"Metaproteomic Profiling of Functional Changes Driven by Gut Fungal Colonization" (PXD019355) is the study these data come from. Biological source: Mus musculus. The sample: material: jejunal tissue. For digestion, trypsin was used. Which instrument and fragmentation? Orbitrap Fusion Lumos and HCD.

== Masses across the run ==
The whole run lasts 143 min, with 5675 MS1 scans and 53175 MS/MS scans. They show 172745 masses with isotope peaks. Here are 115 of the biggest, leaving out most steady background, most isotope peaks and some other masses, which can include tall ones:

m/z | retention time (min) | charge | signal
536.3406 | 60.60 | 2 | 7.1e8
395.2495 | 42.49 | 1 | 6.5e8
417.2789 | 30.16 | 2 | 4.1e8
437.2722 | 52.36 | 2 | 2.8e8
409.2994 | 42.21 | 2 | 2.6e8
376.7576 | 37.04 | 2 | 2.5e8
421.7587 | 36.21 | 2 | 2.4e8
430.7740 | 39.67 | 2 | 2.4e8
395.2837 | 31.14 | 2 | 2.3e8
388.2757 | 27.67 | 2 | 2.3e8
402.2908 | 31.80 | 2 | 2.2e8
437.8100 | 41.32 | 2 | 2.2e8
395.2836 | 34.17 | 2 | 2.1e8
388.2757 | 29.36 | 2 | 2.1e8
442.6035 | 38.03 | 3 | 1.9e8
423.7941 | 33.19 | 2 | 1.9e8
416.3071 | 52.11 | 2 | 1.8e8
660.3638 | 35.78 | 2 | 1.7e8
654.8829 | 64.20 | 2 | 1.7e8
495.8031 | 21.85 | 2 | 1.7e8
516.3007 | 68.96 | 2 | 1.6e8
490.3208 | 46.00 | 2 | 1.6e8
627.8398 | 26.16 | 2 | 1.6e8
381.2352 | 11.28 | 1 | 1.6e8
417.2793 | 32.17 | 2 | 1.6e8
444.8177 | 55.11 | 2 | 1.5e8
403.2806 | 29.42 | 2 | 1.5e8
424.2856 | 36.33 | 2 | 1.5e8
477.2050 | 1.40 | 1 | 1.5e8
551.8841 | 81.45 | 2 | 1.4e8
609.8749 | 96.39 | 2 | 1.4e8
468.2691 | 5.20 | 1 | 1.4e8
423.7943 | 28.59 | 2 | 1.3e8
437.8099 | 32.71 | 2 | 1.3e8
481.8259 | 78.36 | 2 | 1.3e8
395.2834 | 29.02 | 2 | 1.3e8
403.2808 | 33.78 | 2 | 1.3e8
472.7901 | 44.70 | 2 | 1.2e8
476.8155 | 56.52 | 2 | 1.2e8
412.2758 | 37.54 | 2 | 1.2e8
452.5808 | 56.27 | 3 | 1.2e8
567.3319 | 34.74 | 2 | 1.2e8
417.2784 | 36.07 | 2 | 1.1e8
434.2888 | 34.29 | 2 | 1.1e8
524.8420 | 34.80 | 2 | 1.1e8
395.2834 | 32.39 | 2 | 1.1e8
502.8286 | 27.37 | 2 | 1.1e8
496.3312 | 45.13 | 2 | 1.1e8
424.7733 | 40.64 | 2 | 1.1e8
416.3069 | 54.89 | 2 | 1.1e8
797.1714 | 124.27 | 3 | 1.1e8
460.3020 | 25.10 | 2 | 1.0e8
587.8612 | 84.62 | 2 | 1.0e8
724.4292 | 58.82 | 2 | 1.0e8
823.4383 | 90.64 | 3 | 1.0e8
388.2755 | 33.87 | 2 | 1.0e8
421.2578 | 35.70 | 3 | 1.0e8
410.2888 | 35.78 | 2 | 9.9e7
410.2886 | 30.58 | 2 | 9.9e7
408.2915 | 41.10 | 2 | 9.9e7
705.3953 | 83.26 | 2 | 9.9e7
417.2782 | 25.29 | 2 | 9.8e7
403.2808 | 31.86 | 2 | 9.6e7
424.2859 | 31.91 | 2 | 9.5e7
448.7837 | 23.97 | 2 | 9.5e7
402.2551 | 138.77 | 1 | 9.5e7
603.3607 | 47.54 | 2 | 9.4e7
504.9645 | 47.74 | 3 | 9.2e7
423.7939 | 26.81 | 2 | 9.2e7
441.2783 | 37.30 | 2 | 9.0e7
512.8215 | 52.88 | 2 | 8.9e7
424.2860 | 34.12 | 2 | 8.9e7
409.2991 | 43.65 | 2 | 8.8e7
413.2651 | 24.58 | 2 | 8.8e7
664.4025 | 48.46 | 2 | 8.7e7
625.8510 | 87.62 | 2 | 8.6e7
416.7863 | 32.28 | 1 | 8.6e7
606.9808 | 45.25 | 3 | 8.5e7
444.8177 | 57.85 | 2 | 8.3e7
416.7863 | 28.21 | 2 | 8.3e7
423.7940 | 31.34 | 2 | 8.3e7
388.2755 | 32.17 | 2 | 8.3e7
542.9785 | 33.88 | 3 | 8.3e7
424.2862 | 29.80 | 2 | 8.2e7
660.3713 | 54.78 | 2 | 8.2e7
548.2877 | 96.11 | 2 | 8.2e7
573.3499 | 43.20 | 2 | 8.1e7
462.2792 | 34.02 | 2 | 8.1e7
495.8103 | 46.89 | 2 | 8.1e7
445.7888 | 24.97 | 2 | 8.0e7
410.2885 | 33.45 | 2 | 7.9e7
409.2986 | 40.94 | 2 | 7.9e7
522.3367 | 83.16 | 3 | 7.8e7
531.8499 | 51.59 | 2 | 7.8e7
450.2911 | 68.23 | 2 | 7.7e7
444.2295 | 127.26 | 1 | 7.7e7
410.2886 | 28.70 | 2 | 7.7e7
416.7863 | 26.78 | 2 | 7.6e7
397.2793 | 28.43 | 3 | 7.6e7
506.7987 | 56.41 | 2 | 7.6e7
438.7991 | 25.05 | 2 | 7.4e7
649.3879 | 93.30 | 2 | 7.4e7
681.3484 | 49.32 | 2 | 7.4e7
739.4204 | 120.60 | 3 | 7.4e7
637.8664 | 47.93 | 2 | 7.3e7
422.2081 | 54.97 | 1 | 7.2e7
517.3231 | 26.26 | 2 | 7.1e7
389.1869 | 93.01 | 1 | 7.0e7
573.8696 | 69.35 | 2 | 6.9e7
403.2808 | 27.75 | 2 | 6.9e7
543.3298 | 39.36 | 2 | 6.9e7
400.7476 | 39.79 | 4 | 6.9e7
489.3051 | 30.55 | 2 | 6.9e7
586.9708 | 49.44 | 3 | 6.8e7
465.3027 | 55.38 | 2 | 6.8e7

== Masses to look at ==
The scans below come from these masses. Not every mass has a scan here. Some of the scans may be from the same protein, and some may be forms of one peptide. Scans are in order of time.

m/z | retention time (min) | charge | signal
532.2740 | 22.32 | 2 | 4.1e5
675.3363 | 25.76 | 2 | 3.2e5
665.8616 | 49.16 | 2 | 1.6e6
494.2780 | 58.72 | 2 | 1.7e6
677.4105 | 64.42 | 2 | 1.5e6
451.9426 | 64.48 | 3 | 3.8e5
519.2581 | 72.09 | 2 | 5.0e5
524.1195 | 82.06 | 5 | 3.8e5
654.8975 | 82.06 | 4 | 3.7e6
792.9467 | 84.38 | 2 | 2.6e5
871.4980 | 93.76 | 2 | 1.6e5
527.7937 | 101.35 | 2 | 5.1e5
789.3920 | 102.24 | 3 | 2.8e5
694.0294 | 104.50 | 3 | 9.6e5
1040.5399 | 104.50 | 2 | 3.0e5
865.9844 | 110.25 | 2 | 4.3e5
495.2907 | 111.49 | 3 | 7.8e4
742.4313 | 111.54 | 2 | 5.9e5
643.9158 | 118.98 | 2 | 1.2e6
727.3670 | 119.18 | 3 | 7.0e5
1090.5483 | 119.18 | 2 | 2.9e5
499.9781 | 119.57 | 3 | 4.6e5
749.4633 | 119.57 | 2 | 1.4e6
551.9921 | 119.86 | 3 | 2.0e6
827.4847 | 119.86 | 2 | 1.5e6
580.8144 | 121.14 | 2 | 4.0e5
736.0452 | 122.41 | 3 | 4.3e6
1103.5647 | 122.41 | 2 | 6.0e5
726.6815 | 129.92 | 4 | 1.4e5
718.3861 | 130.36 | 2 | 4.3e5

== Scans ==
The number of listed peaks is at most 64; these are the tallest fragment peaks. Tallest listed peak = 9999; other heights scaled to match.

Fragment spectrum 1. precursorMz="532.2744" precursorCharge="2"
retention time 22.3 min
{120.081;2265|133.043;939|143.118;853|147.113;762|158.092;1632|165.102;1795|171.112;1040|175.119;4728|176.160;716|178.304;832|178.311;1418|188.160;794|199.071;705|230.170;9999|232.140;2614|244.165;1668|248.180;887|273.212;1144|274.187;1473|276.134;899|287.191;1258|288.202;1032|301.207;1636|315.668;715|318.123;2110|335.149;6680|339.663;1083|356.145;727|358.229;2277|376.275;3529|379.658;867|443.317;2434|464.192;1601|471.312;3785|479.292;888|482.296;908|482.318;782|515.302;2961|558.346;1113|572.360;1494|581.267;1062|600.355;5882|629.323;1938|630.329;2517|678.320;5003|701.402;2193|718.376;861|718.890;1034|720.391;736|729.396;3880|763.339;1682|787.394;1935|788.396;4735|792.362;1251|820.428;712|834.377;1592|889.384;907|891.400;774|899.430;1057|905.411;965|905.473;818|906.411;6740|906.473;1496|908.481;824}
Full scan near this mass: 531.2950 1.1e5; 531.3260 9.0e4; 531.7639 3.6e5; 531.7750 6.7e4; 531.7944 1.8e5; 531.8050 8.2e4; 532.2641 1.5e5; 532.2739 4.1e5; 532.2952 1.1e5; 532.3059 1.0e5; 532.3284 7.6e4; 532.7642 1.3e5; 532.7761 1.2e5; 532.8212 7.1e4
Top candidate: [TMT6plex]-AGIEEC[Carbamidomethyl]R
Probability correct: 99%
Annotated peaks:
175.119 y(1) +R
335.149 y(2) +C[Carbamidomethyl]
464.192 y(3) +E
763.339 y(6) +GIE
301.207 b(1) +[TMT6plex]-A
358.229 b(2) +G
471.312 b(3) +I
600.355 b(4) +E
729.396 b(5) +E
158.092 y(1)-17
318.123 y(2)-17
273.212 a(1)
443.317 a(3)
572.360 a(4)
701.402 a(5)
133.043 immonium C(cam)
230.170 tag ion

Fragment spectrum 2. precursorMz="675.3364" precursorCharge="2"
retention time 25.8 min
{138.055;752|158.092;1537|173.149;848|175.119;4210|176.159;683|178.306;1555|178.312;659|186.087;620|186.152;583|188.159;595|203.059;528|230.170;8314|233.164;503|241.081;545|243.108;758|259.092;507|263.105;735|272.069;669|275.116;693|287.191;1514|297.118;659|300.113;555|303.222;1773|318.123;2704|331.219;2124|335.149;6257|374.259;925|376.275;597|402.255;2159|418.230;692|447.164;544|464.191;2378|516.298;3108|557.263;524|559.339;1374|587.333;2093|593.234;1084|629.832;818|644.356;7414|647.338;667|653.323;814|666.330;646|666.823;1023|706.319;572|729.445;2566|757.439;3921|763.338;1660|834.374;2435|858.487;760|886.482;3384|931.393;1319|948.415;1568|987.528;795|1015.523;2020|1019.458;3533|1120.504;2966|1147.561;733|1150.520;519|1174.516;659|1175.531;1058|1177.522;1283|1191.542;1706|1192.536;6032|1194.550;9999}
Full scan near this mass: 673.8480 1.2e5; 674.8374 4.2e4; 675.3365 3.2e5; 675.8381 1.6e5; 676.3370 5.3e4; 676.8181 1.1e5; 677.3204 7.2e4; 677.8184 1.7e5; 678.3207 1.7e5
Against scan 1, this peptide measures about 286.12 Da heavier. Shared peaks include scan 1's y(1), y(2), y(3) and y(6). Shifted by that mass: scan 1's b(1) to 587.333 (b(4) here), b(2) to 644.356 (b(5) here), b(3) to 757.439 (b(6) here), b(4) to 886.482 (b(7) here), b(5) to 1015.523 (b(8) here).
Top candidate: [TMT6plex]-TANAGIEEC[Carbamidomethyl]R
Probability correct: 99%
Annotated peaks:
175.119 y(1) +R
335.149 y(2) +C[Carbamidomethyl]
464.191 y(3) +E
593.234 y(4) +E
706.319 y(5) +I
763.338 y(6) +G
834.374 y(7) +A
948.415 y(8) +N
1019.458 y(9) +A
331.219 b(1) +[TMT6plex]-T
402.255 b(2) +A
516.298 b(3) +N
587.333 b(4) +A
644.356 b(5) +G
757.439 b(6) +I
886.482 b(7) +E
1015.523 b(8) +E
158.092 y(1)-17
318.123 y(2)-17
447.164 y(3)-17
931.393 y(8)-17
303.222 a(1)
374.259 a(2)
559.339 a(4)
729.445 a(6)
858.487 a(7)
987.528 a(8)
666.330 precursor-18^2
666.823 precursor-17^2
186.087 internal AN
241.081 internal EE-18
243.108 internal NAG
259.092 internal EE
230.170 tag ion

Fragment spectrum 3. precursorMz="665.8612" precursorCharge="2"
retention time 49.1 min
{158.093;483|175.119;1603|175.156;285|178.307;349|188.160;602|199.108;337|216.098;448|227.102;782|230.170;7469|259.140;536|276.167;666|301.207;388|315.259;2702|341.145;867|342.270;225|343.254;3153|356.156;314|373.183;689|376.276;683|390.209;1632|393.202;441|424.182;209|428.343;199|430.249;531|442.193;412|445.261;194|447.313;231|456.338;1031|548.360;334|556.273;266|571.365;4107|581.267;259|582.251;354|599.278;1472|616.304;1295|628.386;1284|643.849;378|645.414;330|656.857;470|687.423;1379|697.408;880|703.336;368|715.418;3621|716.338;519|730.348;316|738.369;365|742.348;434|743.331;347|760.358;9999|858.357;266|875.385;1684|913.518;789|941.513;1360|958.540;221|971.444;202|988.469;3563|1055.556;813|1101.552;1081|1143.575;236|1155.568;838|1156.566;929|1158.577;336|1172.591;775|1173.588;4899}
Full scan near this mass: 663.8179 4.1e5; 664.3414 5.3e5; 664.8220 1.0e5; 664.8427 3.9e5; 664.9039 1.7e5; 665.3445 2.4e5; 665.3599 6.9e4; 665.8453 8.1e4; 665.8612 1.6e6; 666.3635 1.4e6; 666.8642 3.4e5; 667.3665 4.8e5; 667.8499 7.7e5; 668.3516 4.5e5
Top candidate: [TMT6plex]-ILDGSPENTR
Probability correct: 99%
Annotated peaks:
175.119 y(1) +R
276.167 y(2) +T
390.209 y(3) +N
616.304 y(5) +PE
703.336 y(6) +S
760.358 y(7) +G
875.385 y(8) +D
988.469 y(9) +L
343.254 b(1) +[TMT6plex]-I
456.338 b(2) +L
571.365 b(3) +D
628.386 b(4) +G
715.418 b(5) +S
941.513 b(7) +PE
1055.556 b(8) +N
158.093 y(1)-17
259.140 y(2)-17
373.183 y(3)-17
599.278 y(5)-17
742.348 y(7)-18
743.331 y(7)-17
858.357 y(8)-17
971.444 y(9)-17
697.408 b(5)-18
315.259 a(1)
428.343 a(2)
687.423 a(5)
913.518 a(7)
656.857 precursor-18^2
199.108 internal PE-28
216.098 internal NT
227.102 internal PE
341.145 internal PEN
442.193 internal PENT
230.170 tag ion

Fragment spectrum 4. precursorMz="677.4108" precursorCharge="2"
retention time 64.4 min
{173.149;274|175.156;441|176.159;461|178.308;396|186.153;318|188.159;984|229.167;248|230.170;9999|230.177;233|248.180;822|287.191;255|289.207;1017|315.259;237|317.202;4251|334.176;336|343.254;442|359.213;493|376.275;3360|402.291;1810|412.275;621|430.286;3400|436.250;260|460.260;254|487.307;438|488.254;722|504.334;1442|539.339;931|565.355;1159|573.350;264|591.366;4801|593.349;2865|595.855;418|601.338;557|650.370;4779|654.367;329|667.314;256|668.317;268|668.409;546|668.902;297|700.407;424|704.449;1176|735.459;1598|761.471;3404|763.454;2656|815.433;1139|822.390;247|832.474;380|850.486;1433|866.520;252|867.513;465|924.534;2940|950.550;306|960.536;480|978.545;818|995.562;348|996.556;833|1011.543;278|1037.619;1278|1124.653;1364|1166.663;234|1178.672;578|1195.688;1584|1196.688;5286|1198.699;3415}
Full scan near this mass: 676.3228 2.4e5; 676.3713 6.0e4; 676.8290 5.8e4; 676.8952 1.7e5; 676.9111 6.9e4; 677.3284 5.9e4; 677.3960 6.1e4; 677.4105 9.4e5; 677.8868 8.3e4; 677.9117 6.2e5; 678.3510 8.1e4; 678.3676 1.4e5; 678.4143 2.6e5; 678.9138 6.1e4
Top candidate: [TMT6plex]-SLYGISQK[TMT6plex]
Probability correct: 99%
Annotated peaks:
376.275 y(1) +K[TMT6plex]
504.334 y(2) +Q
591.366 y(3) +S
704.449 y(4) +I
761.471 y(5) +G
924.534 y(6) +Y
1037.619 y(7) +L
317.202 b(1) +[TMT6plex]-S
430.286 b(2) +L
593.349 b(3) +Y
650.370 b(4) +G
763.454 b(5) +I
850.486 b(6) +S
978.545 b(7) +Q
487.307 y(2)-17
573.350 y(3)-18
412.275 b(2)-18
832.474 b(6)-18
960.536 b(7)-18
289.207 a(1)
402.291 a(2)
565.355 a(3)
735.459 a(5)
950.550 a(7)
668.409 precursor-18^2
668.902 precursor-17^2
334.176 internal LYG
230.170 tag ion

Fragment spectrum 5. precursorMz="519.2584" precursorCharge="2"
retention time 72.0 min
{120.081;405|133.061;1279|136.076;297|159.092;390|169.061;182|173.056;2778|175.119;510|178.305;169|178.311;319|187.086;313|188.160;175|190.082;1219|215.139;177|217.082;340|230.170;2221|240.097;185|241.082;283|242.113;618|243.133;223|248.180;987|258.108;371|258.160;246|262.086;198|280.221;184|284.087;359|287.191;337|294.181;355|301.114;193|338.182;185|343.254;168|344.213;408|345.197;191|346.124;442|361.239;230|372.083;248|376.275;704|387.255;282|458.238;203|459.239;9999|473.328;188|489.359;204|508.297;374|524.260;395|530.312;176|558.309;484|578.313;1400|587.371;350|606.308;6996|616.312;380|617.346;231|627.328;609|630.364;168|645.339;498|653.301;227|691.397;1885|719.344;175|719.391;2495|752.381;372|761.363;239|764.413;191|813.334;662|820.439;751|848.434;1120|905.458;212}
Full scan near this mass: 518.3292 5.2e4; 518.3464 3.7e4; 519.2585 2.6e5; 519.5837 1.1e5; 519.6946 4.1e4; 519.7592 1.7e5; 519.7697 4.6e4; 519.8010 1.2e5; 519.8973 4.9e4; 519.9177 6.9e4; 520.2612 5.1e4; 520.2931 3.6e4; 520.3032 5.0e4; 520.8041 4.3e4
Top candidate: [TMT6plex]-GGDFLEGN
Probability correct: 99%
Annotated peaks:
133.061 y(1) +N
190.082 y(2) +G
287.191 b(1) +[TMT6plex]-G
344.213 b(2) +G
459.239 b(3) +D
606.308 b(4) +F
719.391 b(5) +L
848.434 b(6) +E
905.458 b(7) +G
173.056 y(2)-17
301.114 y(3)-18
578.313 a(4)
691.397 a(5)
820.439 a(6)
215.139 internal LE-28
243.133 internal LE
120.081 immonium F
230.170 tag ion

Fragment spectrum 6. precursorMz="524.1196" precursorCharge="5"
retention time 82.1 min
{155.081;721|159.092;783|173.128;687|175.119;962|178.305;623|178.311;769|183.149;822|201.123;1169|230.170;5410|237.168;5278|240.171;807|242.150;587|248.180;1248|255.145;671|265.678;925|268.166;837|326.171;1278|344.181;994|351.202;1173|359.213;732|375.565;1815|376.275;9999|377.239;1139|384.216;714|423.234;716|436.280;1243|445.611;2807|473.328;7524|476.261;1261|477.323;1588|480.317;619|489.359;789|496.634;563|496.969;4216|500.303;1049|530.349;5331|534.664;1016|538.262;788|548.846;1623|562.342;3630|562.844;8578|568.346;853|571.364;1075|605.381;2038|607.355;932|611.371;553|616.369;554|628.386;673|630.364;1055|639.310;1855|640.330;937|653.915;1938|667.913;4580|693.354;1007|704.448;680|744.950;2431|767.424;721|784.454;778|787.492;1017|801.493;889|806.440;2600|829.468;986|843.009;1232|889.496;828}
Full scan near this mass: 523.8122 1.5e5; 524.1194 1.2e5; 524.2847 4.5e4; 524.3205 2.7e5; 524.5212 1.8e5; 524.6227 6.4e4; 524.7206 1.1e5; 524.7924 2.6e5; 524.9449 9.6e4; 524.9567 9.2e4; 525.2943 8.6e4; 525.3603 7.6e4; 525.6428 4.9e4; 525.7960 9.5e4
Top candidate: [TMT6plex]-EIGTHK[TMT6plex]PLPGITVGDIGPK[TMT6plex]
Probability correct: 99%
Annotated peaks:
376.275 y(1) +K[TMT6plex]
473.328 y(2) +P
237.168 y(2)^2
530.349 y(3) +G
265.678 y(3)^2
359.213 b(1) +[TMT6plex]-E
630.364 b(4) +IGT
767.424 b(5) +H
384.216 b(5)^2
562.844 b(6)^2 +K[TMT6plex]
375.565 b(6)^3
611.371 b(7)^2 +P
667.913 b(8)^2 +L
445.611 b(8)^3
744.950 b(10)^2 +PG
496.969 b(10)^3
801.493 b(11)^2 +I
534.664 b(11)^3
568.346 b(12)^3 +T
843.009 b(12)-18^2
155.081 internal PG
173.128 internal TV-28
201.123 internal TV
268.166 internal LPG
230.170 tag ion

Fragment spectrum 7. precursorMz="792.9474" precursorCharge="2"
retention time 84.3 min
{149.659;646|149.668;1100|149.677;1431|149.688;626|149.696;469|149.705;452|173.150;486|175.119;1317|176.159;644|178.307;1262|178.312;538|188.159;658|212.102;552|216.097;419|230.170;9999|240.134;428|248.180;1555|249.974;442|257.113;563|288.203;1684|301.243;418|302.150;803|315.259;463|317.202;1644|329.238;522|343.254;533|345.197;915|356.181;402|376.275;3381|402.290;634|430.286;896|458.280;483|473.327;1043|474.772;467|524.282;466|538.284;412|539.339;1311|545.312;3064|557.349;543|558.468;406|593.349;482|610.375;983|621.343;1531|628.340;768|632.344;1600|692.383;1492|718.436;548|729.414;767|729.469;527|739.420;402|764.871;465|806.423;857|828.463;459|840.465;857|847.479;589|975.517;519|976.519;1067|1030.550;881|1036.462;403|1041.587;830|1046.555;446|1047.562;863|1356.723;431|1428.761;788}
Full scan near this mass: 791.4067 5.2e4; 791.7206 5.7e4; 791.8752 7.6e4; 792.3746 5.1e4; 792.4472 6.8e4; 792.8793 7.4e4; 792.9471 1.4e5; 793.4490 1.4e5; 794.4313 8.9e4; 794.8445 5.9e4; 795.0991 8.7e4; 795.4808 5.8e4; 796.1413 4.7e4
Top candidate: [TMT6plex]-SLDSLTEAYK[TMT6plex]
Probability correct: 99%
Annotated peaks:
376.275 y(1) +K[TMT6plex]
539.339 y(2) +Y
610.375 y(3) +A
739.420 y(4) +E
840.465 y(5) +T
317.202 b(1) +[TMT6plex]-S
430.286 b(2) +L
545.312 b(3) +D
632.344 b(4) +S
975.517 b(7) +LTE
1046.555 b(8) +A
593.349 y(3)-17
828.463 b(6)-18
402.290 a(2)
230.170 tag ion

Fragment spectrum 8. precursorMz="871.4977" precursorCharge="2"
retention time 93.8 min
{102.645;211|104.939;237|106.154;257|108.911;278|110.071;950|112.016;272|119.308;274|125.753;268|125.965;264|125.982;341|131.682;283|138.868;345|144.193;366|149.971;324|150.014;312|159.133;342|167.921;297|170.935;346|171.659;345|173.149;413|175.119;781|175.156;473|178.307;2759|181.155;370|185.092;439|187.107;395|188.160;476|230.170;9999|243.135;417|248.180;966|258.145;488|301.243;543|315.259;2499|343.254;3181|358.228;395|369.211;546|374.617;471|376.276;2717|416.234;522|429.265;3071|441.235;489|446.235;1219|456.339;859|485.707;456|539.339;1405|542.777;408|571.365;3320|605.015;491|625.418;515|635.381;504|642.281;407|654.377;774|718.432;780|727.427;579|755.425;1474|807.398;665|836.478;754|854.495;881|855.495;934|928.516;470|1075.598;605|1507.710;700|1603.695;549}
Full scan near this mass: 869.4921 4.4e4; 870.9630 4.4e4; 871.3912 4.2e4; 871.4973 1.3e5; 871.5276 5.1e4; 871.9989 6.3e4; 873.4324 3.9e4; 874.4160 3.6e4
Top candidate: [TMT6plex]-ILDFQTQQYK[TMT6plex]
Probability correct: 99%
Annotated peaks:
376.276 y(1) +K[TMT6plex]
539.339 y(2) +Y
343.254 b(1) +[TMT6plex]-I
456.339 b(2) +L
571.365 b(3) +D
718.432 b(4) +F
1075.598 b(7) +QTQ
315.259 a(1)
230.170 tag ion

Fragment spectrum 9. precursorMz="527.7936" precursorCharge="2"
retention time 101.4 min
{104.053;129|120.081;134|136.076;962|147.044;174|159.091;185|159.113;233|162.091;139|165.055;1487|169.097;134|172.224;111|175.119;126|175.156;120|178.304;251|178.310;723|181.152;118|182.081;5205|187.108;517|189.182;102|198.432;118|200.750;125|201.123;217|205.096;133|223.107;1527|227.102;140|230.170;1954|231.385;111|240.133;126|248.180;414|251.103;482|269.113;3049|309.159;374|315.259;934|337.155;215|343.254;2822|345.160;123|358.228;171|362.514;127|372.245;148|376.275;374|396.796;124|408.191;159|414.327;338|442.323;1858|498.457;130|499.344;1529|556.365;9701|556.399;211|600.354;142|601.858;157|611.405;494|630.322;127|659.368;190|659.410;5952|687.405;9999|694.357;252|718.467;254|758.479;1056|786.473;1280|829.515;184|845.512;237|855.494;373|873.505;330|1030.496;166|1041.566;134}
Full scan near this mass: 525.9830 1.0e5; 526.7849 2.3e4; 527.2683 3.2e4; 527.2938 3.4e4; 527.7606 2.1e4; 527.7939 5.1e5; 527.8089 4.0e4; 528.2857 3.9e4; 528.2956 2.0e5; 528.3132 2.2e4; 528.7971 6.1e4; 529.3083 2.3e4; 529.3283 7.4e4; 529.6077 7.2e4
Top candidate: [TMT6plex]-LVGGMVSY
Probability correct: 99%
Annotated peaks:
182.081 y(1) +Y
269.113 y(2) +S
343.254 b(1) +[TMT6plex]-L
442.323 b(2) +V
499.344 b(3) +G
556.365 b(4) +G
687.405 b(5) +M
786.473 b(6) +V
873.505 b(7) +S
251.103 y(2)-18
855.494 b(7)-18
315.259 a(1)
414.327 a(2)
659.410 a(5)
758.479 a(6)
845.512 a(7)
159.113 internal VS-28
169.097 internal VS-18
187.108 internal VS
345.160 internal VGGM
104.053 immonium M
136.076 immonium Y
230.170 tag ion

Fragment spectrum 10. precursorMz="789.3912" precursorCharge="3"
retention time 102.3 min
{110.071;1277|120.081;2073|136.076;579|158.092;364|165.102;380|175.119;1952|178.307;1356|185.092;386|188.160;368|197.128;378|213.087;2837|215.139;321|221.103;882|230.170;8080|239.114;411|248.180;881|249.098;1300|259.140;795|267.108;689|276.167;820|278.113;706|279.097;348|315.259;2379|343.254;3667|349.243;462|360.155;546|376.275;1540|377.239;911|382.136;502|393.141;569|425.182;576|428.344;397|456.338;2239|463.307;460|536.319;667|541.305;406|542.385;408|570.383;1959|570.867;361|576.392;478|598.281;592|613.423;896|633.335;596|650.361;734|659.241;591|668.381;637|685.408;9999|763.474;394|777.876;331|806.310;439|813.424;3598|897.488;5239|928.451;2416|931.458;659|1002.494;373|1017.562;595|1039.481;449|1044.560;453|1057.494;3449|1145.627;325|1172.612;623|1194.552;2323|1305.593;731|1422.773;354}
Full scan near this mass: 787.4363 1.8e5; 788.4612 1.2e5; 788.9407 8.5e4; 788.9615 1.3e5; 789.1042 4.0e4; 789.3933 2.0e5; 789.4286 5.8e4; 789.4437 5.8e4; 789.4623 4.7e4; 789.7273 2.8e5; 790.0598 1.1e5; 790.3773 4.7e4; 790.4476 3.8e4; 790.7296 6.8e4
Top candidate: [TMT6plex]-ILNDPDFQHEDYNFLTR
Probability correct: 99%
Annotated peaks:
175.119 y(1) +R
276.167 y(2) +T
536.319 y(4) +FL
650.361 y(5) +N
813.424 y(6) +Y
928.451 y(7) +D
1057.494 y(8) +E
1194.552 y(9) +H
343.254 b(1) +[TMT6plex]-I
456.338 b(2) +L
570.383 b(3) +N
685.408 b(4) +D
897.488 b(6) +PD
1044.560 b(7) +F
1172.612 b(8) +Q
158.092 y(1)-17
259.140 y(2)-17
633.335 y(5)-17
1039.481 y(8)-18
1305.593 y(10)-17
668.381 b(4)-17
315.259 a(1)
428.344 a(2)
542.385 a(3)
185.092 internal DP-28
197.128 internal LT-18
213.087 internal DP
215.139 internal LT
239.114 internal HE-28
249.098 internal HE-18
267.108 internal HE
278.113 internal YN
279.097 internal DY
360.155 internal PDF
382.136 internal HED
393.141 internal DYN
425.182 internal YNF
110.071 immonium H
120.081 immonium F
136.076 immonium Y
230.170 tag ion

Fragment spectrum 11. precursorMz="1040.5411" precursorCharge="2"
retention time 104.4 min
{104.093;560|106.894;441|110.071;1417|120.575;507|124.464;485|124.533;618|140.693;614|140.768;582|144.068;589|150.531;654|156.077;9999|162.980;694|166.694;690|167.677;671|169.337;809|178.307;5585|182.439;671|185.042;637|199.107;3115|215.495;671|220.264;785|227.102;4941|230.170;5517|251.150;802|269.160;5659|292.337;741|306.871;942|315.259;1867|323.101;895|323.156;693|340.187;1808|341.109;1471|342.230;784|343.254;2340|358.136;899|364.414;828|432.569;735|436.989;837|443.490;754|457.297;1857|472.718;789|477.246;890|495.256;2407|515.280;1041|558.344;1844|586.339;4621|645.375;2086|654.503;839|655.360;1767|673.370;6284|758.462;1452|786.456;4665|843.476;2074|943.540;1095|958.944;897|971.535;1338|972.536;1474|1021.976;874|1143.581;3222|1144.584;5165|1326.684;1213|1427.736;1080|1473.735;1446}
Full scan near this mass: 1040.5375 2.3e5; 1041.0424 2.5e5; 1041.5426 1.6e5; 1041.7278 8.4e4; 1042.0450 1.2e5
Top candidate: [TMT6plex]-INESIGQGDLSELPELH
Probability correct: 99%
Annotated peaks:
156.077 y(1) +H
269.160 y(2) +L
495.256 y(4) +PE
343.254 b(1) +[TMT6plex]-I
457.297 b(2) +N
586.339 b(3) +E
673.370 b(4) +S
786.456 b(5) +I
843.476 b(6) +G
971.535 b(7) +Q
1143.581 b(9) +GD
251.150 y(2)-18
477.246 y(4)-18
655.360 b(4)-18
1326.684 b(11)-17
315.259 a(1)
558.344 a(3)
645.375 a(4)
758.462 a(5)
943.540 a(7)
199.107 internal PE-28
227.102 internal PE
340.187 internal ELP
358.136 internal GQGD
110.071 immonium H
230.170 tag ion
972.536 b(7) 13C

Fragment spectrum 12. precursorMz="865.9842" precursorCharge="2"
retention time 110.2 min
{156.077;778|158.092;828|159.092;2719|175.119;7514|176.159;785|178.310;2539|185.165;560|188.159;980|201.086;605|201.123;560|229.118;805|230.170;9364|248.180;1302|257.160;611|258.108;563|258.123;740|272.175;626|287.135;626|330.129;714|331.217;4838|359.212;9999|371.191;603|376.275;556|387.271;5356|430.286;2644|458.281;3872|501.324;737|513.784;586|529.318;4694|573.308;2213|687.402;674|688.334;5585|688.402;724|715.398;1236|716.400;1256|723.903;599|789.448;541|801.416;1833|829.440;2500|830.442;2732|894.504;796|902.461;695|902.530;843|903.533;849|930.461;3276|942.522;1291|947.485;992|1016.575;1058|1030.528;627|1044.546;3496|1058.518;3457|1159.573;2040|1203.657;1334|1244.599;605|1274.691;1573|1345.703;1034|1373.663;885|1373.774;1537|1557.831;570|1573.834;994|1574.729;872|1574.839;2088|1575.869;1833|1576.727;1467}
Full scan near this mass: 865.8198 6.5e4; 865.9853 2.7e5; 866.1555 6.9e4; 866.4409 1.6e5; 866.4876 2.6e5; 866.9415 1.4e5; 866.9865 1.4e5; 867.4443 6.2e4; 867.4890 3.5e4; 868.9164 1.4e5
Top candidate: [TMT6plex]-EVAWNLTSVDLVR
Probability correct: 99%
Annotated peaks:
175.119 y(1) +R
387.271 y(3) +LV
688.402 y(6) +SVD
789.448 y(7) +T
902.530 y(8) +L
1016.575 y(9) +N
359.212 b(1) +[TMT6plex]-E
458.281 b(2) +V
529.318 b(3) +A
715.398 b(4) +W
829.440 b(5) +N
942.522 b(6) +L
158.092 y(1)-17
257.160 y(2)-17
331.217 a(1)
430.286 a(2)
501.324 a(3)
687.402 a(4)
201.123 internal DL-28
229.118 internal DL
258.123 internal AW
159.092 immonium W
230.170 tag ion
903.533 y(8) 13C
Likely also present: [TMT6plex]-EVDDLEQWIAER, 2+, precursor 866.44. Ions: b(3) 573.308, b(4) 688.334, b(5) 801.416, b(6) 930.461, y(8) 1044.546, b(7) 1058.518, y(9) 1159.573, b(8) 1244.599, y(11) 1373.663

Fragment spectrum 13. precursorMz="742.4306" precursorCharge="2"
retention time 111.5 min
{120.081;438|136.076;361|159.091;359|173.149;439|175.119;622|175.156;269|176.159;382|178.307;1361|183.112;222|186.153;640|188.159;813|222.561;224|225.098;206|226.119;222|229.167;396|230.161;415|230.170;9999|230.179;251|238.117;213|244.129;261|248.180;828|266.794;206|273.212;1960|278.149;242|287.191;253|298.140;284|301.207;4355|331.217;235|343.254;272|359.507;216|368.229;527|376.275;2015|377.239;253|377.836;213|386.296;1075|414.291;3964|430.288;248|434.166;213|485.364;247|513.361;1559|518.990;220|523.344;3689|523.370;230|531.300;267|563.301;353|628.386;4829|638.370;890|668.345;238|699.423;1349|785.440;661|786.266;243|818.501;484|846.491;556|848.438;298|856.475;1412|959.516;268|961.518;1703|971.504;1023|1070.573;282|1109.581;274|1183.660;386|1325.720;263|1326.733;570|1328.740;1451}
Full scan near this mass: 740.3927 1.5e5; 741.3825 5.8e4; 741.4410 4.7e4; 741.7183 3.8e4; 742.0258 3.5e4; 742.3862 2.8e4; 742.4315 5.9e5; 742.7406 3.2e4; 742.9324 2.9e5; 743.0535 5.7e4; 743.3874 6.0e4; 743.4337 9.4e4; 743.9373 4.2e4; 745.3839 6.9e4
Top candidate: [TMT6plex]-ALVDAFDFK[TMT6plex]
Probability correct: 99%
Annotated peaks:
376.275 y(1) +K[TMT6plex]
523.344 y(2) +F
638.370 y(3) +D
785.440 y(4) +F
856.475 y(5) +A
971.504 y(6) +D
1070.573 y(7) +V
1183.660 y(8) +L
301.207 b(1) +[TMT6plex]-A
414.291 b(2) +L
513.361 b(3) +V
628.386 b(4) +D
699.423 b(5) +A
846.491 b(6) +F
961.518 b(7) +D
273.212 a(1)
386.296 a(2)
485.364 a(3)
818.501 a(6)
120.081 immonium F
230.170 tag ion

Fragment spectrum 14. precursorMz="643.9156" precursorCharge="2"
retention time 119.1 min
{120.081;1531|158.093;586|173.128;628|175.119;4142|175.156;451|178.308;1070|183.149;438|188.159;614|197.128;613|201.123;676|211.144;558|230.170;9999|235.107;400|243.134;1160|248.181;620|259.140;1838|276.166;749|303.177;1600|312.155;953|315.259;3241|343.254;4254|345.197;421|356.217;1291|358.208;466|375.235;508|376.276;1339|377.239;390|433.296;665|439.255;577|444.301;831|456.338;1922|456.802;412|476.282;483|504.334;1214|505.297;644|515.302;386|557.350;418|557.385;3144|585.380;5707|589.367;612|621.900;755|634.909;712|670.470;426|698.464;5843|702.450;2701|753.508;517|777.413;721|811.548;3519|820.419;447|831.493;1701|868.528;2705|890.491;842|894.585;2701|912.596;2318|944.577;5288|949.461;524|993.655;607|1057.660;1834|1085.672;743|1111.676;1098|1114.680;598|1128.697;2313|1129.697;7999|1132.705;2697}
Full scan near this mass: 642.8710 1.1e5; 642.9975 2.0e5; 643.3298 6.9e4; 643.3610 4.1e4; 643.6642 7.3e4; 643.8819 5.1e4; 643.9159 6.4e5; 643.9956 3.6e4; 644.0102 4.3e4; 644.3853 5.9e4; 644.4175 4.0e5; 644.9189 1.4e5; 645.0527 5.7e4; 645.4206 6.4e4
Top candidate: [TMT6plex]-ILELLTVTR
Probability correct: 99%
Annotated peaks:
175.119 y(1) +R
276.166 y(2) +T
375.235 y(3) +V
476.282 y(4) +T
589.367 y(5) +L
702.450 y(6) +L
831.493 y(7) +E
944.577 y(8) +L
343.254 b(1) +[TMT6plex]-I
456.338 b(2) +L
585.380 b(3) +E
698.464 b(4) +L
811.548 b(5) +L
912.596 b(6) +T
158.093 y(1)-17
259.140 y(2)-17
358.208 y(3)-17
894.585 b(6)-18
993.655 b(7)-18
315.259 a(1)
557.385 a(3)
670.470 a(4)
634.909 precursor-18^2
173.128 internal TV-28
201.123 internal TV
243.134 internal LE
356.217 internal LEL
230.170 tag ion

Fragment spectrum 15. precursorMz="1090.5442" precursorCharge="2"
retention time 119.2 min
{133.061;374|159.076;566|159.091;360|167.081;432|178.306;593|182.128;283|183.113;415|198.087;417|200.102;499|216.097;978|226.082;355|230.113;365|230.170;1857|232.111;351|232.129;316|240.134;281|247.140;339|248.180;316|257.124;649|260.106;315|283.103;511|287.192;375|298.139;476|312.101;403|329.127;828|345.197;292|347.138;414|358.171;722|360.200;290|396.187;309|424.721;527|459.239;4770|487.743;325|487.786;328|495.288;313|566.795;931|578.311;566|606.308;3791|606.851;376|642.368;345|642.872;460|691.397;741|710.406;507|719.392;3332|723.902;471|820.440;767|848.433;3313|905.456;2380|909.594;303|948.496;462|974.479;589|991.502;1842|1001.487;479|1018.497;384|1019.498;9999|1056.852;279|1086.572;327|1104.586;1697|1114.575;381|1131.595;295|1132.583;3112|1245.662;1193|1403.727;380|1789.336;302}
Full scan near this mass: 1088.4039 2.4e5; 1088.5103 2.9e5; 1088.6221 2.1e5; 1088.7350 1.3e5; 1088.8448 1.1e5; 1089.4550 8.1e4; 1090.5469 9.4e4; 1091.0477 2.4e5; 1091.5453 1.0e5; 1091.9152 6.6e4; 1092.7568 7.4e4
Against scan 5, the neutral mass is about 1142.57 Da heavier. Recurring here: that scan's b(1), b(3), b(4), b(5), b(6), b(7) and y(1).
Top candidate: [TMT6plex]-GGDFLEGNIITGAQMSQVN
Probability correct: 99%
Annotated peaks:
133.061 y(1) +N
232.129 y(2) +V
287.192 b(1) +[TMT6plex]-G
459.239 b(3) +GD
606.308 b(4) +F
719.392 b(5) +L
848.433 b(6) +E
905.456 b(7) +G
1019.498 b(8) +N
1132.583 b(9) +I
1245.662 b(10) +I
1403.727 b(12) +TG
1001.487 b(8)-18
1114.575 b(9)-18
578.311 a(4)
691.397 a(5)
820.440 a(6)
991.502 a(8)
1104.586 a(9)
159.076 internal TG
198.087 internal SQ-18
200.102 internal AQ
216.097 internal SQ
230.113 internal TGA
232.111 internal QM-28
257.124 internal GAQ
260.106 internal QM
329.127 internal QMS-18
347.138 internal QMS
358.171 internal TGAQ
230.170 tag ion

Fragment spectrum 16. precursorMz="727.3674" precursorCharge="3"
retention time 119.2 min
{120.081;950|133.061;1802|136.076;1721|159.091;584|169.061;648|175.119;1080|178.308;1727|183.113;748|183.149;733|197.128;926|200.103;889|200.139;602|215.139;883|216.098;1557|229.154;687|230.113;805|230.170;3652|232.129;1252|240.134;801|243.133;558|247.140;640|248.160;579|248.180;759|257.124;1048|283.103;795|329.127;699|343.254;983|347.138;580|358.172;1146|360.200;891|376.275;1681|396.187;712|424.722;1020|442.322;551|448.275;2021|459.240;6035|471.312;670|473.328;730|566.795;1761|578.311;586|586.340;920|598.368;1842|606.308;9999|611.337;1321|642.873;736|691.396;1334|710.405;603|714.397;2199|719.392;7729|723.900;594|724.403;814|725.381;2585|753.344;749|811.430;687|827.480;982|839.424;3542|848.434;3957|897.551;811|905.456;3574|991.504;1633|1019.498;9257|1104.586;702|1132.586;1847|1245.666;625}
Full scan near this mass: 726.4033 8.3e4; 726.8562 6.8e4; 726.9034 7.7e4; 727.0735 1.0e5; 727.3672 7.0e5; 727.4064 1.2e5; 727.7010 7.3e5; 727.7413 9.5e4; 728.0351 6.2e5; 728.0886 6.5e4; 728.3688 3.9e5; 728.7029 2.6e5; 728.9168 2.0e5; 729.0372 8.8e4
The same neutral mass as scan 15, in a different charge state and at about the same time. Recurring here: that scan's b(5), b(6), b(7), b(8), b(9), b(10), y(1) and y(2).
Top candidate: [TMT6plex]-GGDFLEGNIITGAQMSQVN
Probability correct: 99%
Annotated peaks:
133.061 y(1) +N
232.129 y(2) +V
459.240 b(3) +[TMT6plex]-GGD
606.308 b(4) +F
719.392 b(5) +L
848.434 b(6) +E
905.456 b(7) +G
1019.498 b(8) +N
1132.586 b(9) +I
1245.666 b(10) +I
578.311 a(4)
691.396 a(5)
991.504 a(8)
1104.586 a(9)
197.128 internal IT-18
200.103 internal AQ
215.139 internal IT
216.098 internal SQ
230.113 internal TGA
243.133 internal LE
257.124 internal GAQ
329.127 internal QMS-18
347.138 internal QMS
358.172 internal TGAQ
120.081 immonium F
230.170 tag ion

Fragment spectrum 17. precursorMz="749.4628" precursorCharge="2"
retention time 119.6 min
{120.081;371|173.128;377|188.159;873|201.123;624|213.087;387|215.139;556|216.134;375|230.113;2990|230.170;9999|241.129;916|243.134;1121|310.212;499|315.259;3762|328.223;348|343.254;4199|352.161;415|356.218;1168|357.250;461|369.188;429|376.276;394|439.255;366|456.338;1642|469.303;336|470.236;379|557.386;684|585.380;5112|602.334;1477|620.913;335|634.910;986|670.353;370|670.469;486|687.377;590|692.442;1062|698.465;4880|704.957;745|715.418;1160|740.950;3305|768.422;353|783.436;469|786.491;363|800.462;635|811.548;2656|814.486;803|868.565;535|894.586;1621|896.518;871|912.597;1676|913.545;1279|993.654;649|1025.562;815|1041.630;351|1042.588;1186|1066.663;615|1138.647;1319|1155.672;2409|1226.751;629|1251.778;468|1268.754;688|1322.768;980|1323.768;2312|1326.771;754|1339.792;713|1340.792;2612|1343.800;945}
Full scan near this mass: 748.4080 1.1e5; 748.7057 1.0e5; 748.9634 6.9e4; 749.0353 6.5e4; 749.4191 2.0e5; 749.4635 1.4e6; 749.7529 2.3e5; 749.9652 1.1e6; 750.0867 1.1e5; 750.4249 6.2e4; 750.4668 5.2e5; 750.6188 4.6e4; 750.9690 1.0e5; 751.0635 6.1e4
Relative to scan 14, the neutral mass is about 211.09 Da heavier. Recurring here: that scan's b(1), b(2), b(3), b(4), b(5) and b(6). Shifted by that mass: scan 14's y(4) to 687.377 (y(6) here), y(5) to 800.462 (y(7) here), y(6) to 913.545 (y(8) here), y(7) to 1042.588 (y(9) here), y(8) to 1155.672 (y(10) here).
Top candidate: [TMT6plex]-ILELLTVTRPN
Probability correct: 99%
Annotated peaks:
230.113 y(2) +PN
687.377 y(6)
800.462 y(7) +L
913.545 y(8) +L
1042.588 y(9) +E
1155.672 y(10) +L
343.254 b(1) +[TMT6plex]-I
456.338 b(2) +L
585.380 b(3) +E
698.465 b(4) +L
811.548 b(5) +L
912.597 b(6) +T
634.910 b(9)^2 +VTR
213.087 y(2)-17
369.188 y(3)-17
470.236 y(4)-17
670.353 y(6)-17
783.436 y(7)-17
896.518 y(8)-17
1025.562 y(9)-17
1138.647 y(10)-17
894.586 b(6)-18
993.654 b(7)-18
1251.778 b(9)-17
315.259 a(1)
557.386 a(3)
670.469 a(4)
740.950 precursor-17^2
173.128 internal TV-28
201.123 internal TV
215.139 internal LT
243.134 internal LE
310.212 internal LLT-18
328.223 internal LLT
356.218 internal LEL
469.303 internal LELL
230.170 tag ion

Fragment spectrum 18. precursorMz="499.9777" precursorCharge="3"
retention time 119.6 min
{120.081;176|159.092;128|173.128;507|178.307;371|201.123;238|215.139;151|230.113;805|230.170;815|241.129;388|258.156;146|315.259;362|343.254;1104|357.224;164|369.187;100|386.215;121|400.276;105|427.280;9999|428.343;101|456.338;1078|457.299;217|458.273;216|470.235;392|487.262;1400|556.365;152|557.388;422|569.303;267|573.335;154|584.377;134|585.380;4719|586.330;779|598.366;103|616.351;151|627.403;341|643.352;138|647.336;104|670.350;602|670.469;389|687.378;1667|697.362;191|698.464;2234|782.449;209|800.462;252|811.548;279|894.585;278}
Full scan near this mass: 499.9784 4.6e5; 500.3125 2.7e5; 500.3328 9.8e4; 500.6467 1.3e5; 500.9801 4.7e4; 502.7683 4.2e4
The same neutral mass as scan 17, in a different charge state and at about the same time. Recurring here: that scan's b(1), b(2), b(3), b(4), b(5), y(2), y(6) and y(7).
Top candidate: [TMT6plex]-ILELLTVTRPN
Probability correct: 99%
Annotated peaks:
230.113 y(2) +PN
386.215 y(3) +R
487.262 y(4) +T
586.330 y(5) +V
687.378 y(6) +T
800.462 y(7) +L
343.254 b(1) +[TMT6plex]-I
456.338 b(2) +L
585.380 b(3) +E
698.464 b(4) +L
811.548 b(5) +L
369.187 y(3)-17
470.235 y(4)-17
569.303 y(5)-17
670.350 y(6)-17
782.449 y(7)-18
894.585 b(6)-18
315.259 a(1)
428.343 a(2)
557.388 a(3)
670.469 a(4)
173.128 internal TV-28
201.123 internal TV
215.139 internal LT
258.156 internal TR
357.224 internal VTR
458.273 internal TVTR
230.170 tag ion

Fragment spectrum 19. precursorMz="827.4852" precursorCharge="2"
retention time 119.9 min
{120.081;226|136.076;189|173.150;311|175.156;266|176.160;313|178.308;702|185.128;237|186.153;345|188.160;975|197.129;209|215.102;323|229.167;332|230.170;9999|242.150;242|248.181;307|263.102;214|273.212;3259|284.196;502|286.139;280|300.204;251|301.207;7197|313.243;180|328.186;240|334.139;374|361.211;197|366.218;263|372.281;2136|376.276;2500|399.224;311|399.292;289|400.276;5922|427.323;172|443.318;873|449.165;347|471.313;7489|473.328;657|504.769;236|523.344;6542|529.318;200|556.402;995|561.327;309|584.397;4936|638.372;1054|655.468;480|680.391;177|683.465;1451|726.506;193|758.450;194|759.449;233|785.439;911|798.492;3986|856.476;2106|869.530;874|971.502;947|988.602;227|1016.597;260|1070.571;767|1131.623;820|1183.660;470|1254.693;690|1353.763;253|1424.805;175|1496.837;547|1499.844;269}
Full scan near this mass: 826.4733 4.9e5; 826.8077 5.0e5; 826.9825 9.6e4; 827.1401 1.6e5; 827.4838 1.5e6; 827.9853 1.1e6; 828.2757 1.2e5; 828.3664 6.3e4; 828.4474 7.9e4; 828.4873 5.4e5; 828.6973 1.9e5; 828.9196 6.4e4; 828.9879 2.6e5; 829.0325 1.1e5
Against scan 13, the neutral mass is about 170.11 Da heavier. The peaks in common include that scan's y(1), y(2), y(3), y(4), y(5), y(6), y(7) and y(8). Shifted by that mass: scan 13's b(2) to 584.397 (b(4) here), b(3) to 683.465 (b(5) here), b(4) to 798.492 (b(6) here), b(5) to 869.530 (b(7) here), b(6) to 1016.597 (b(8) here).
Top candidate: [TMT6plex]-AVALVDAFDFK[TMT6plex]
Probability correct: 99%
Annotated peaks:
376.276 y(1) +K[TMT6plex]
523.344 y(2) +F
638.372 y(3) +D
785.439 y(4) +F
856.476 y(5) +A
971.502 y(6) +D
1070.571 y(7) +V
1183.660 y(8) +L
1254.693 y(9) +A
1353.763 y(10) +V
301.207 b(1) +[TMT6plex]-A
400.276 b(2) +V
471.313 b(3) +A
584.397 b(4) +L
683.465 b(5) +V
798.492 b(6) +D
869.530 b(7) +A
1016.597 b(8) +F
1131.623 b(9) +D
273.212 a(1)
372.281 a(2)
443.318 a(3)
556.402 a(4)
655.468 a(5)
988.602 a(8)
185.128 internal AL
215.102 internal VD
263.102 internal FD
284.196 internal VAL
286.139 internal VDA
328.186 internal LVD
334.139 internal DAF
399.224 internal ALVD
449.165 internal DAFD
120.081 immonium F
230.170 tag ion

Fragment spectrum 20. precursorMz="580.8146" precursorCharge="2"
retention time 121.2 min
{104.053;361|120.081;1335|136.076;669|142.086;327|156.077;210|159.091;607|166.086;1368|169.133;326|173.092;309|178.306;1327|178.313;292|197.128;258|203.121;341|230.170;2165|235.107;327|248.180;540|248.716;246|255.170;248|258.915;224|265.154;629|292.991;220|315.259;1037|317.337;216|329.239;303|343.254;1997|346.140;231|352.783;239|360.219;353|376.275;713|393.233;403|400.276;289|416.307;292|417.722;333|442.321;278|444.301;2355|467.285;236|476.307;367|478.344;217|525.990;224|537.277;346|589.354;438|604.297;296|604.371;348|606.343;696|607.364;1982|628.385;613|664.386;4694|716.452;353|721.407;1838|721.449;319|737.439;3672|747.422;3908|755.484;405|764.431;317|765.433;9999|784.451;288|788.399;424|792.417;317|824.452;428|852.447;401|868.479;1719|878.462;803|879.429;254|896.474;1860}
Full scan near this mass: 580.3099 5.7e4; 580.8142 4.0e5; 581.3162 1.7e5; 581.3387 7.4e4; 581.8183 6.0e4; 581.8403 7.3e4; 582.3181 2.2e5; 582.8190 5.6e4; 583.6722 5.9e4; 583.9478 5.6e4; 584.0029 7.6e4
Top candidate: [TMT6plex]-LTYGTMVF
Probability correct: 99%
Annotated peaks:
166.086 y(1) +F
265.154 y(2) +V
343.254 b(1) +[TMT6plex]-L
444.301 b(2) +T
607.364 b(3) +Y
664.386 b(4) +G
765.433 b(5) +T
896.474 b(6) +M
589.354 b(3)-18
747.422 b(5)-18
878.462 b(6)-18
315.259 a(1)
416.307 a(2)
737.439 a(5)
868.479 a(6)
104.053 immonium M
120.081 immonium F
136.076 immonium Y
230.170 tag ion

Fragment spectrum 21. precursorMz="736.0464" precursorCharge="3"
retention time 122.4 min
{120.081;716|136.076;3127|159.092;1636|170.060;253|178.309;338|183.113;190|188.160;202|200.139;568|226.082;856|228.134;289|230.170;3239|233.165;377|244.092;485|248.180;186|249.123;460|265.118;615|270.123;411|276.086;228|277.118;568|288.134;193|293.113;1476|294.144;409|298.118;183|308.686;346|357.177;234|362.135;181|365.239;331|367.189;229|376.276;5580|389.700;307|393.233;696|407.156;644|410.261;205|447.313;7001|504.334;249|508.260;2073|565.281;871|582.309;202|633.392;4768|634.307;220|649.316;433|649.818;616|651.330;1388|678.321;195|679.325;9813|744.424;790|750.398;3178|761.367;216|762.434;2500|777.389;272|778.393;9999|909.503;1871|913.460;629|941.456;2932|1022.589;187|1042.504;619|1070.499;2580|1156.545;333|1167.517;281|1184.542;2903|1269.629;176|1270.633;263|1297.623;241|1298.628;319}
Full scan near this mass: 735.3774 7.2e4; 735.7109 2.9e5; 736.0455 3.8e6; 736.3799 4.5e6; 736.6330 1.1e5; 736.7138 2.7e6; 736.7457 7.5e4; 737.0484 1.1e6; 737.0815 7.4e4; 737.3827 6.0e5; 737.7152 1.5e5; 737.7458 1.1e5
Top candidate: [TMT6plex]-YDGNVYENLFEWAK[TMT6plex]
Probability correct: 99%
Annotated peaks:
376.276 y(1) +K[TMT6plex]
447.313 y(2) +A
633.392 y(3) +W
762.434 y(4) +E
909.503 y(5) +F
1022.589 y(6) +L
393.233 b(1) +[TMT6plex]-Y
508.260 b(2) +D
565.281 b(3) +G
679.325 b(4) +N
778.393 b(5) +V
941.456 b(6) +Y
1070.499 b(7) +E
1184.542 b(8) +N
1297.623 b(9) +L
308.686 y(3)-17^2
744.424 y(4)-18
761.367 b(5)-17
1167.517 b(8)-17
365.239 a(1)
651.330 a(4)
750.398 a(5)
913.460 a(6)
1042.504 a(7)
1156.545 a(8)
1269.629 a(9)
200.139 internal NL-28
226.082 internal EN-18
228.134 internal NL
244.092 internal EN
249.123 internal FE-28
265.118 internal YE-28
277.118 internal FE
293.113 internal YE
357.177 internal ENL
407.156 internal YEN
120.081 immonium F
136.076 immonium Y
159.092 immonium W
230.170 tag ion
1270.633 a(9) 13C
1298.628 b(9) 13C

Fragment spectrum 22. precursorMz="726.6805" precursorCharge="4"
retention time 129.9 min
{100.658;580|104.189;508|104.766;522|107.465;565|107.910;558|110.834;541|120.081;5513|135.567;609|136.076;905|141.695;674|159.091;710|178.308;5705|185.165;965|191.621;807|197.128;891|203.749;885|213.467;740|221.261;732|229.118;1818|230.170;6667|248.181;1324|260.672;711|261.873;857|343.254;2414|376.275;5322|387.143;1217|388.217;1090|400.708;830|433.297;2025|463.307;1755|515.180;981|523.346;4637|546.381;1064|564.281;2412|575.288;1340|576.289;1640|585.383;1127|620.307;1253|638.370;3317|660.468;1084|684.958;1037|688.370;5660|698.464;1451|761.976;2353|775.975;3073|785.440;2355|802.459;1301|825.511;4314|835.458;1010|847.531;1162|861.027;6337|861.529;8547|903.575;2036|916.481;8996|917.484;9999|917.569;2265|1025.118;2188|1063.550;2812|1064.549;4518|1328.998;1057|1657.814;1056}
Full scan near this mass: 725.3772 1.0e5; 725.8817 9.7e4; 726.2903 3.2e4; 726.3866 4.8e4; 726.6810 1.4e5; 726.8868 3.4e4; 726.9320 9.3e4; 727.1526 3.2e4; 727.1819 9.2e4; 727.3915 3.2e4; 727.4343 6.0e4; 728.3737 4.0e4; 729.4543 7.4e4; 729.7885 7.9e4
Compared with scan 19, this peptide measures about 1249.74 Da heavier. Recurring here: that scan's y(1), y(2), y(3) and y(4).
Top candidate: [TMT6plex]-ILELLTVTRPNAVALVDAFDFK[TMT6plex]
Probability correct: 99%
Annotated peaks:
376.275 y(1) +K[TMT6plex]
523.346 y(2) +F
638.370 y(3) +D
785.440 y(4) +F
343.254 b(1) +[TMT6plex]-I
585.383 b(3) +LE
698.464 b(4) +L
775.975 b(12)^2
825.511 b(13)^2 +V
861.027 b(14)^2 +A
917.569 b(15)^2 +L
120.081 immonium F
230.170 tag ion
861.529 b(14)^2 13C

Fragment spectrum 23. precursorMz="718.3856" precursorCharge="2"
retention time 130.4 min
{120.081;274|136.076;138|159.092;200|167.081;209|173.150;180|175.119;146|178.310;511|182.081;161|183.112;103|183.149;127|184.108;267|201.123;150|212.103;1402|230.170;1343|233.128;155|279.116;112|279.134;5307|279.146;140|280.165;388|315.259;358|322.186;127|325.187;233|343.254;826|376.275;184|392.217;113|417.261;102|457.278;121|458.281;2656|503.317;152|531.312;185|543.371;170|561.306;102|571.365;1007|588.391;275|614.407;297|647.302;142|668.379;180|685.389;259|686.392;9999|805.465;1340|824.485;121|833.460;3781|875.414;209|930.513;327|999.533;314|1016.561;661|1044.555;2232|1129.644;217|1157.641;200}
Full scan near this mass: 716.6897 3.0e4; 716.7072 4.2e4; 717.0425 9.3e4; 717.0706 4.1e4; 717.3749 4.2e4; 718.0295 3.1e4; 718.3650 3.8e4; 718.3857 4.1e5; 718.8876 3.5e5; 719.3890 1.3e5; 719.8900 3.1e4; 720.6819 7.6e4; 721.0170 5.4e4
Top candidate: [TMT6plex]-LDLDFPNLPY
Probability correct: 99%
Annotated peaks:
182.081 y(1) +Y
279.134 y(2) +P
392.217 y(3) +L
343.254 b(1) +[TMT6plex]-L
458.281 b(2) +D
571.365 b(3) +L
686.392 b(4) +D
833.460 b(5) +F
930.513 b(6) +P
1044.555 b(7) +N
1157.641 b(8) +L
668.379 b(4)-18
315.259 a(1)
543.371 a(3)
805.465 a(5)
1016.561 a(7)
1129.644 a(8)
184.108 internal PN-28
212.103 internal PN
325.187 internal PNL
120.081 immonium F
136.076 immonium Y
230.170 tag ion

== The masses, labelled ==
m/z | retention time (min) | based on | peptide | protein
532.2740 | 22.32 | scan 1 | [TMT6plex]-AGIEEC[Carbamidomethyl]R | Acox1
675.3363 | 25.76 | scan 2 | [TMT6plex]-TANAGIEEC[Carbamidomethyl]R | Acox1
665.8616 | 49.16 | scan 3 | [TMT6plex]-ILDGSPENTR | Acox1
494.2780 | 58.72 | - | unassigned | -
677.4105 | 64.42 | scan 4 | [TMT6plex]-SLYGISQK[TMT6plex] | Acox1
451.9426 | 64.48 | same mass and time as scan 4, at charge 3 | [TMT6plex]-SLYGISQK[TMT6plex] | Acox1
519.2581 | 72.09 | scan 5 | [TMT6plex]-GGDFLEGN | Acox1
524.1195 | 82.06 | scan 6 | [TMT6plex]-EIGTHK[TMT6plex]PLPGITVGDIGPK[TMT6plex] | Acox1
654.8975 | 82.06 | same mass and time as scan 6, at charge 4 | [TMT6plex]-EIGTHK[TMT6plex]PLPGITVGDIGPK[TMT6plex] | Acox1
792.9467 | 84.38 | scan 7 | [TMT6plex]-SLDSLTEAYK[TMT6plex] | Acox1
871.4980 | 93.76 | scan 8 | [TMT6plex]-ILDFQTQQYK[TMT6plex] | Acox1
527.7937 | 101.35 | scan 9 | [TMT6plex]-LVGGMVSY | Acox1
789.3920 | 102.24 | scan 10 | [TMT6plex]-ILNDPDFQHEDYNFLTR | Acox1
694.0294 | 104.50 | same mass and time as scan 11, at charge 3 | [TMT6plex]-INESIGQGDLSELPELH | Acox1
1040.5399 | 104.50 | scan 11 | [TMT6plex]-INESIGQGDLSELPELH | Acox1
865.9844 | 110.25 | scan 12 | [TMT6plex]-EVAWNLTSVDLVR | Acox1
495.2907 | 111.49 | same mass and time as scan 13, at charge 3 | [TMT6plex]-ALVDAFDFK[TMT6plex] | Acox1
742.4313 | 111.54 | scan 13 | [TMT6plex]-ALVDAFDFK[TMT6plex] | Acox1
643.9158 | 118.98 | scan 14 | [TMT6plex]-ILELLTVTR | Acox1
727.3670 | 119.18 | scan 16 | [TMT6plex]-GGDFLEGNIITGAQMSQVN | Acox1
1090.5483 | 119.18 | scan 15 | [TMT6plex]-GGDFLEGNIITGAQMSQVN | Acox1
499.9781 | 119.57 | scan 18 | [TMT6plex]-ILELLTVTRPN | Acox1
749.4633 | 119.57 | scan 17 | [TMT6plex]-ILELLTVTRPN | Acox1
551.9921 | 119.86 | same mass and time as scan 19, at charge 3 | [TMT6plex]-AVALVDAFDFK[TMT6plex] | Acox1
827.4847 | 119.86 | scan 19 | [TMT6plex]-AVALVDAFDFK[TMT6plex] | Acox1
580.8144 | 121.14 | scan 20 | [TMT6plex]-LTYGTMVF | Acox1
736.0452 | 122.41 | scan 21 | [TMT6plex]-YDGNVYENLFEWAK[TMT6plex] | Acox1
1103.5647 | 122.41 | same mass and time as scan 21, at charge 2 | [TMT6plex]-YDGNVYENLFEWAK[TMT6plex] | Acox1
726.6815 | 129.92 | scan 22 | [TMT6plex]-ILELLTVTRPNAVALVDAFDFK[TMT6plex] | Acox1
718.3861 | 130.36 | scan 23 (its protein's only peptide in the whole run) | [TMT6plex]-LDLDFPNLPY | Gstm6 (or a close relative) (rests on one peptide)

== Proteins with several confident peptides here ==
- Scans 1, 2, 3, 4, 5, 6, 7, 8, 9, 10, 11, 12, 13, 14, 15, 16, 17, 18, 19, 20, 21 and 22: 20 peptides of Peroxisomal acyl-coenzyme A oxidase 1 (Acox1, Q9R0H0). These scans cover residues 22-31, 40-56, 211-229, 273-280, 321-330, 355-371, 384-393, 447-454, 479-488, 513-525, 563-589, 592-613 and 624-637 of its 661 residues.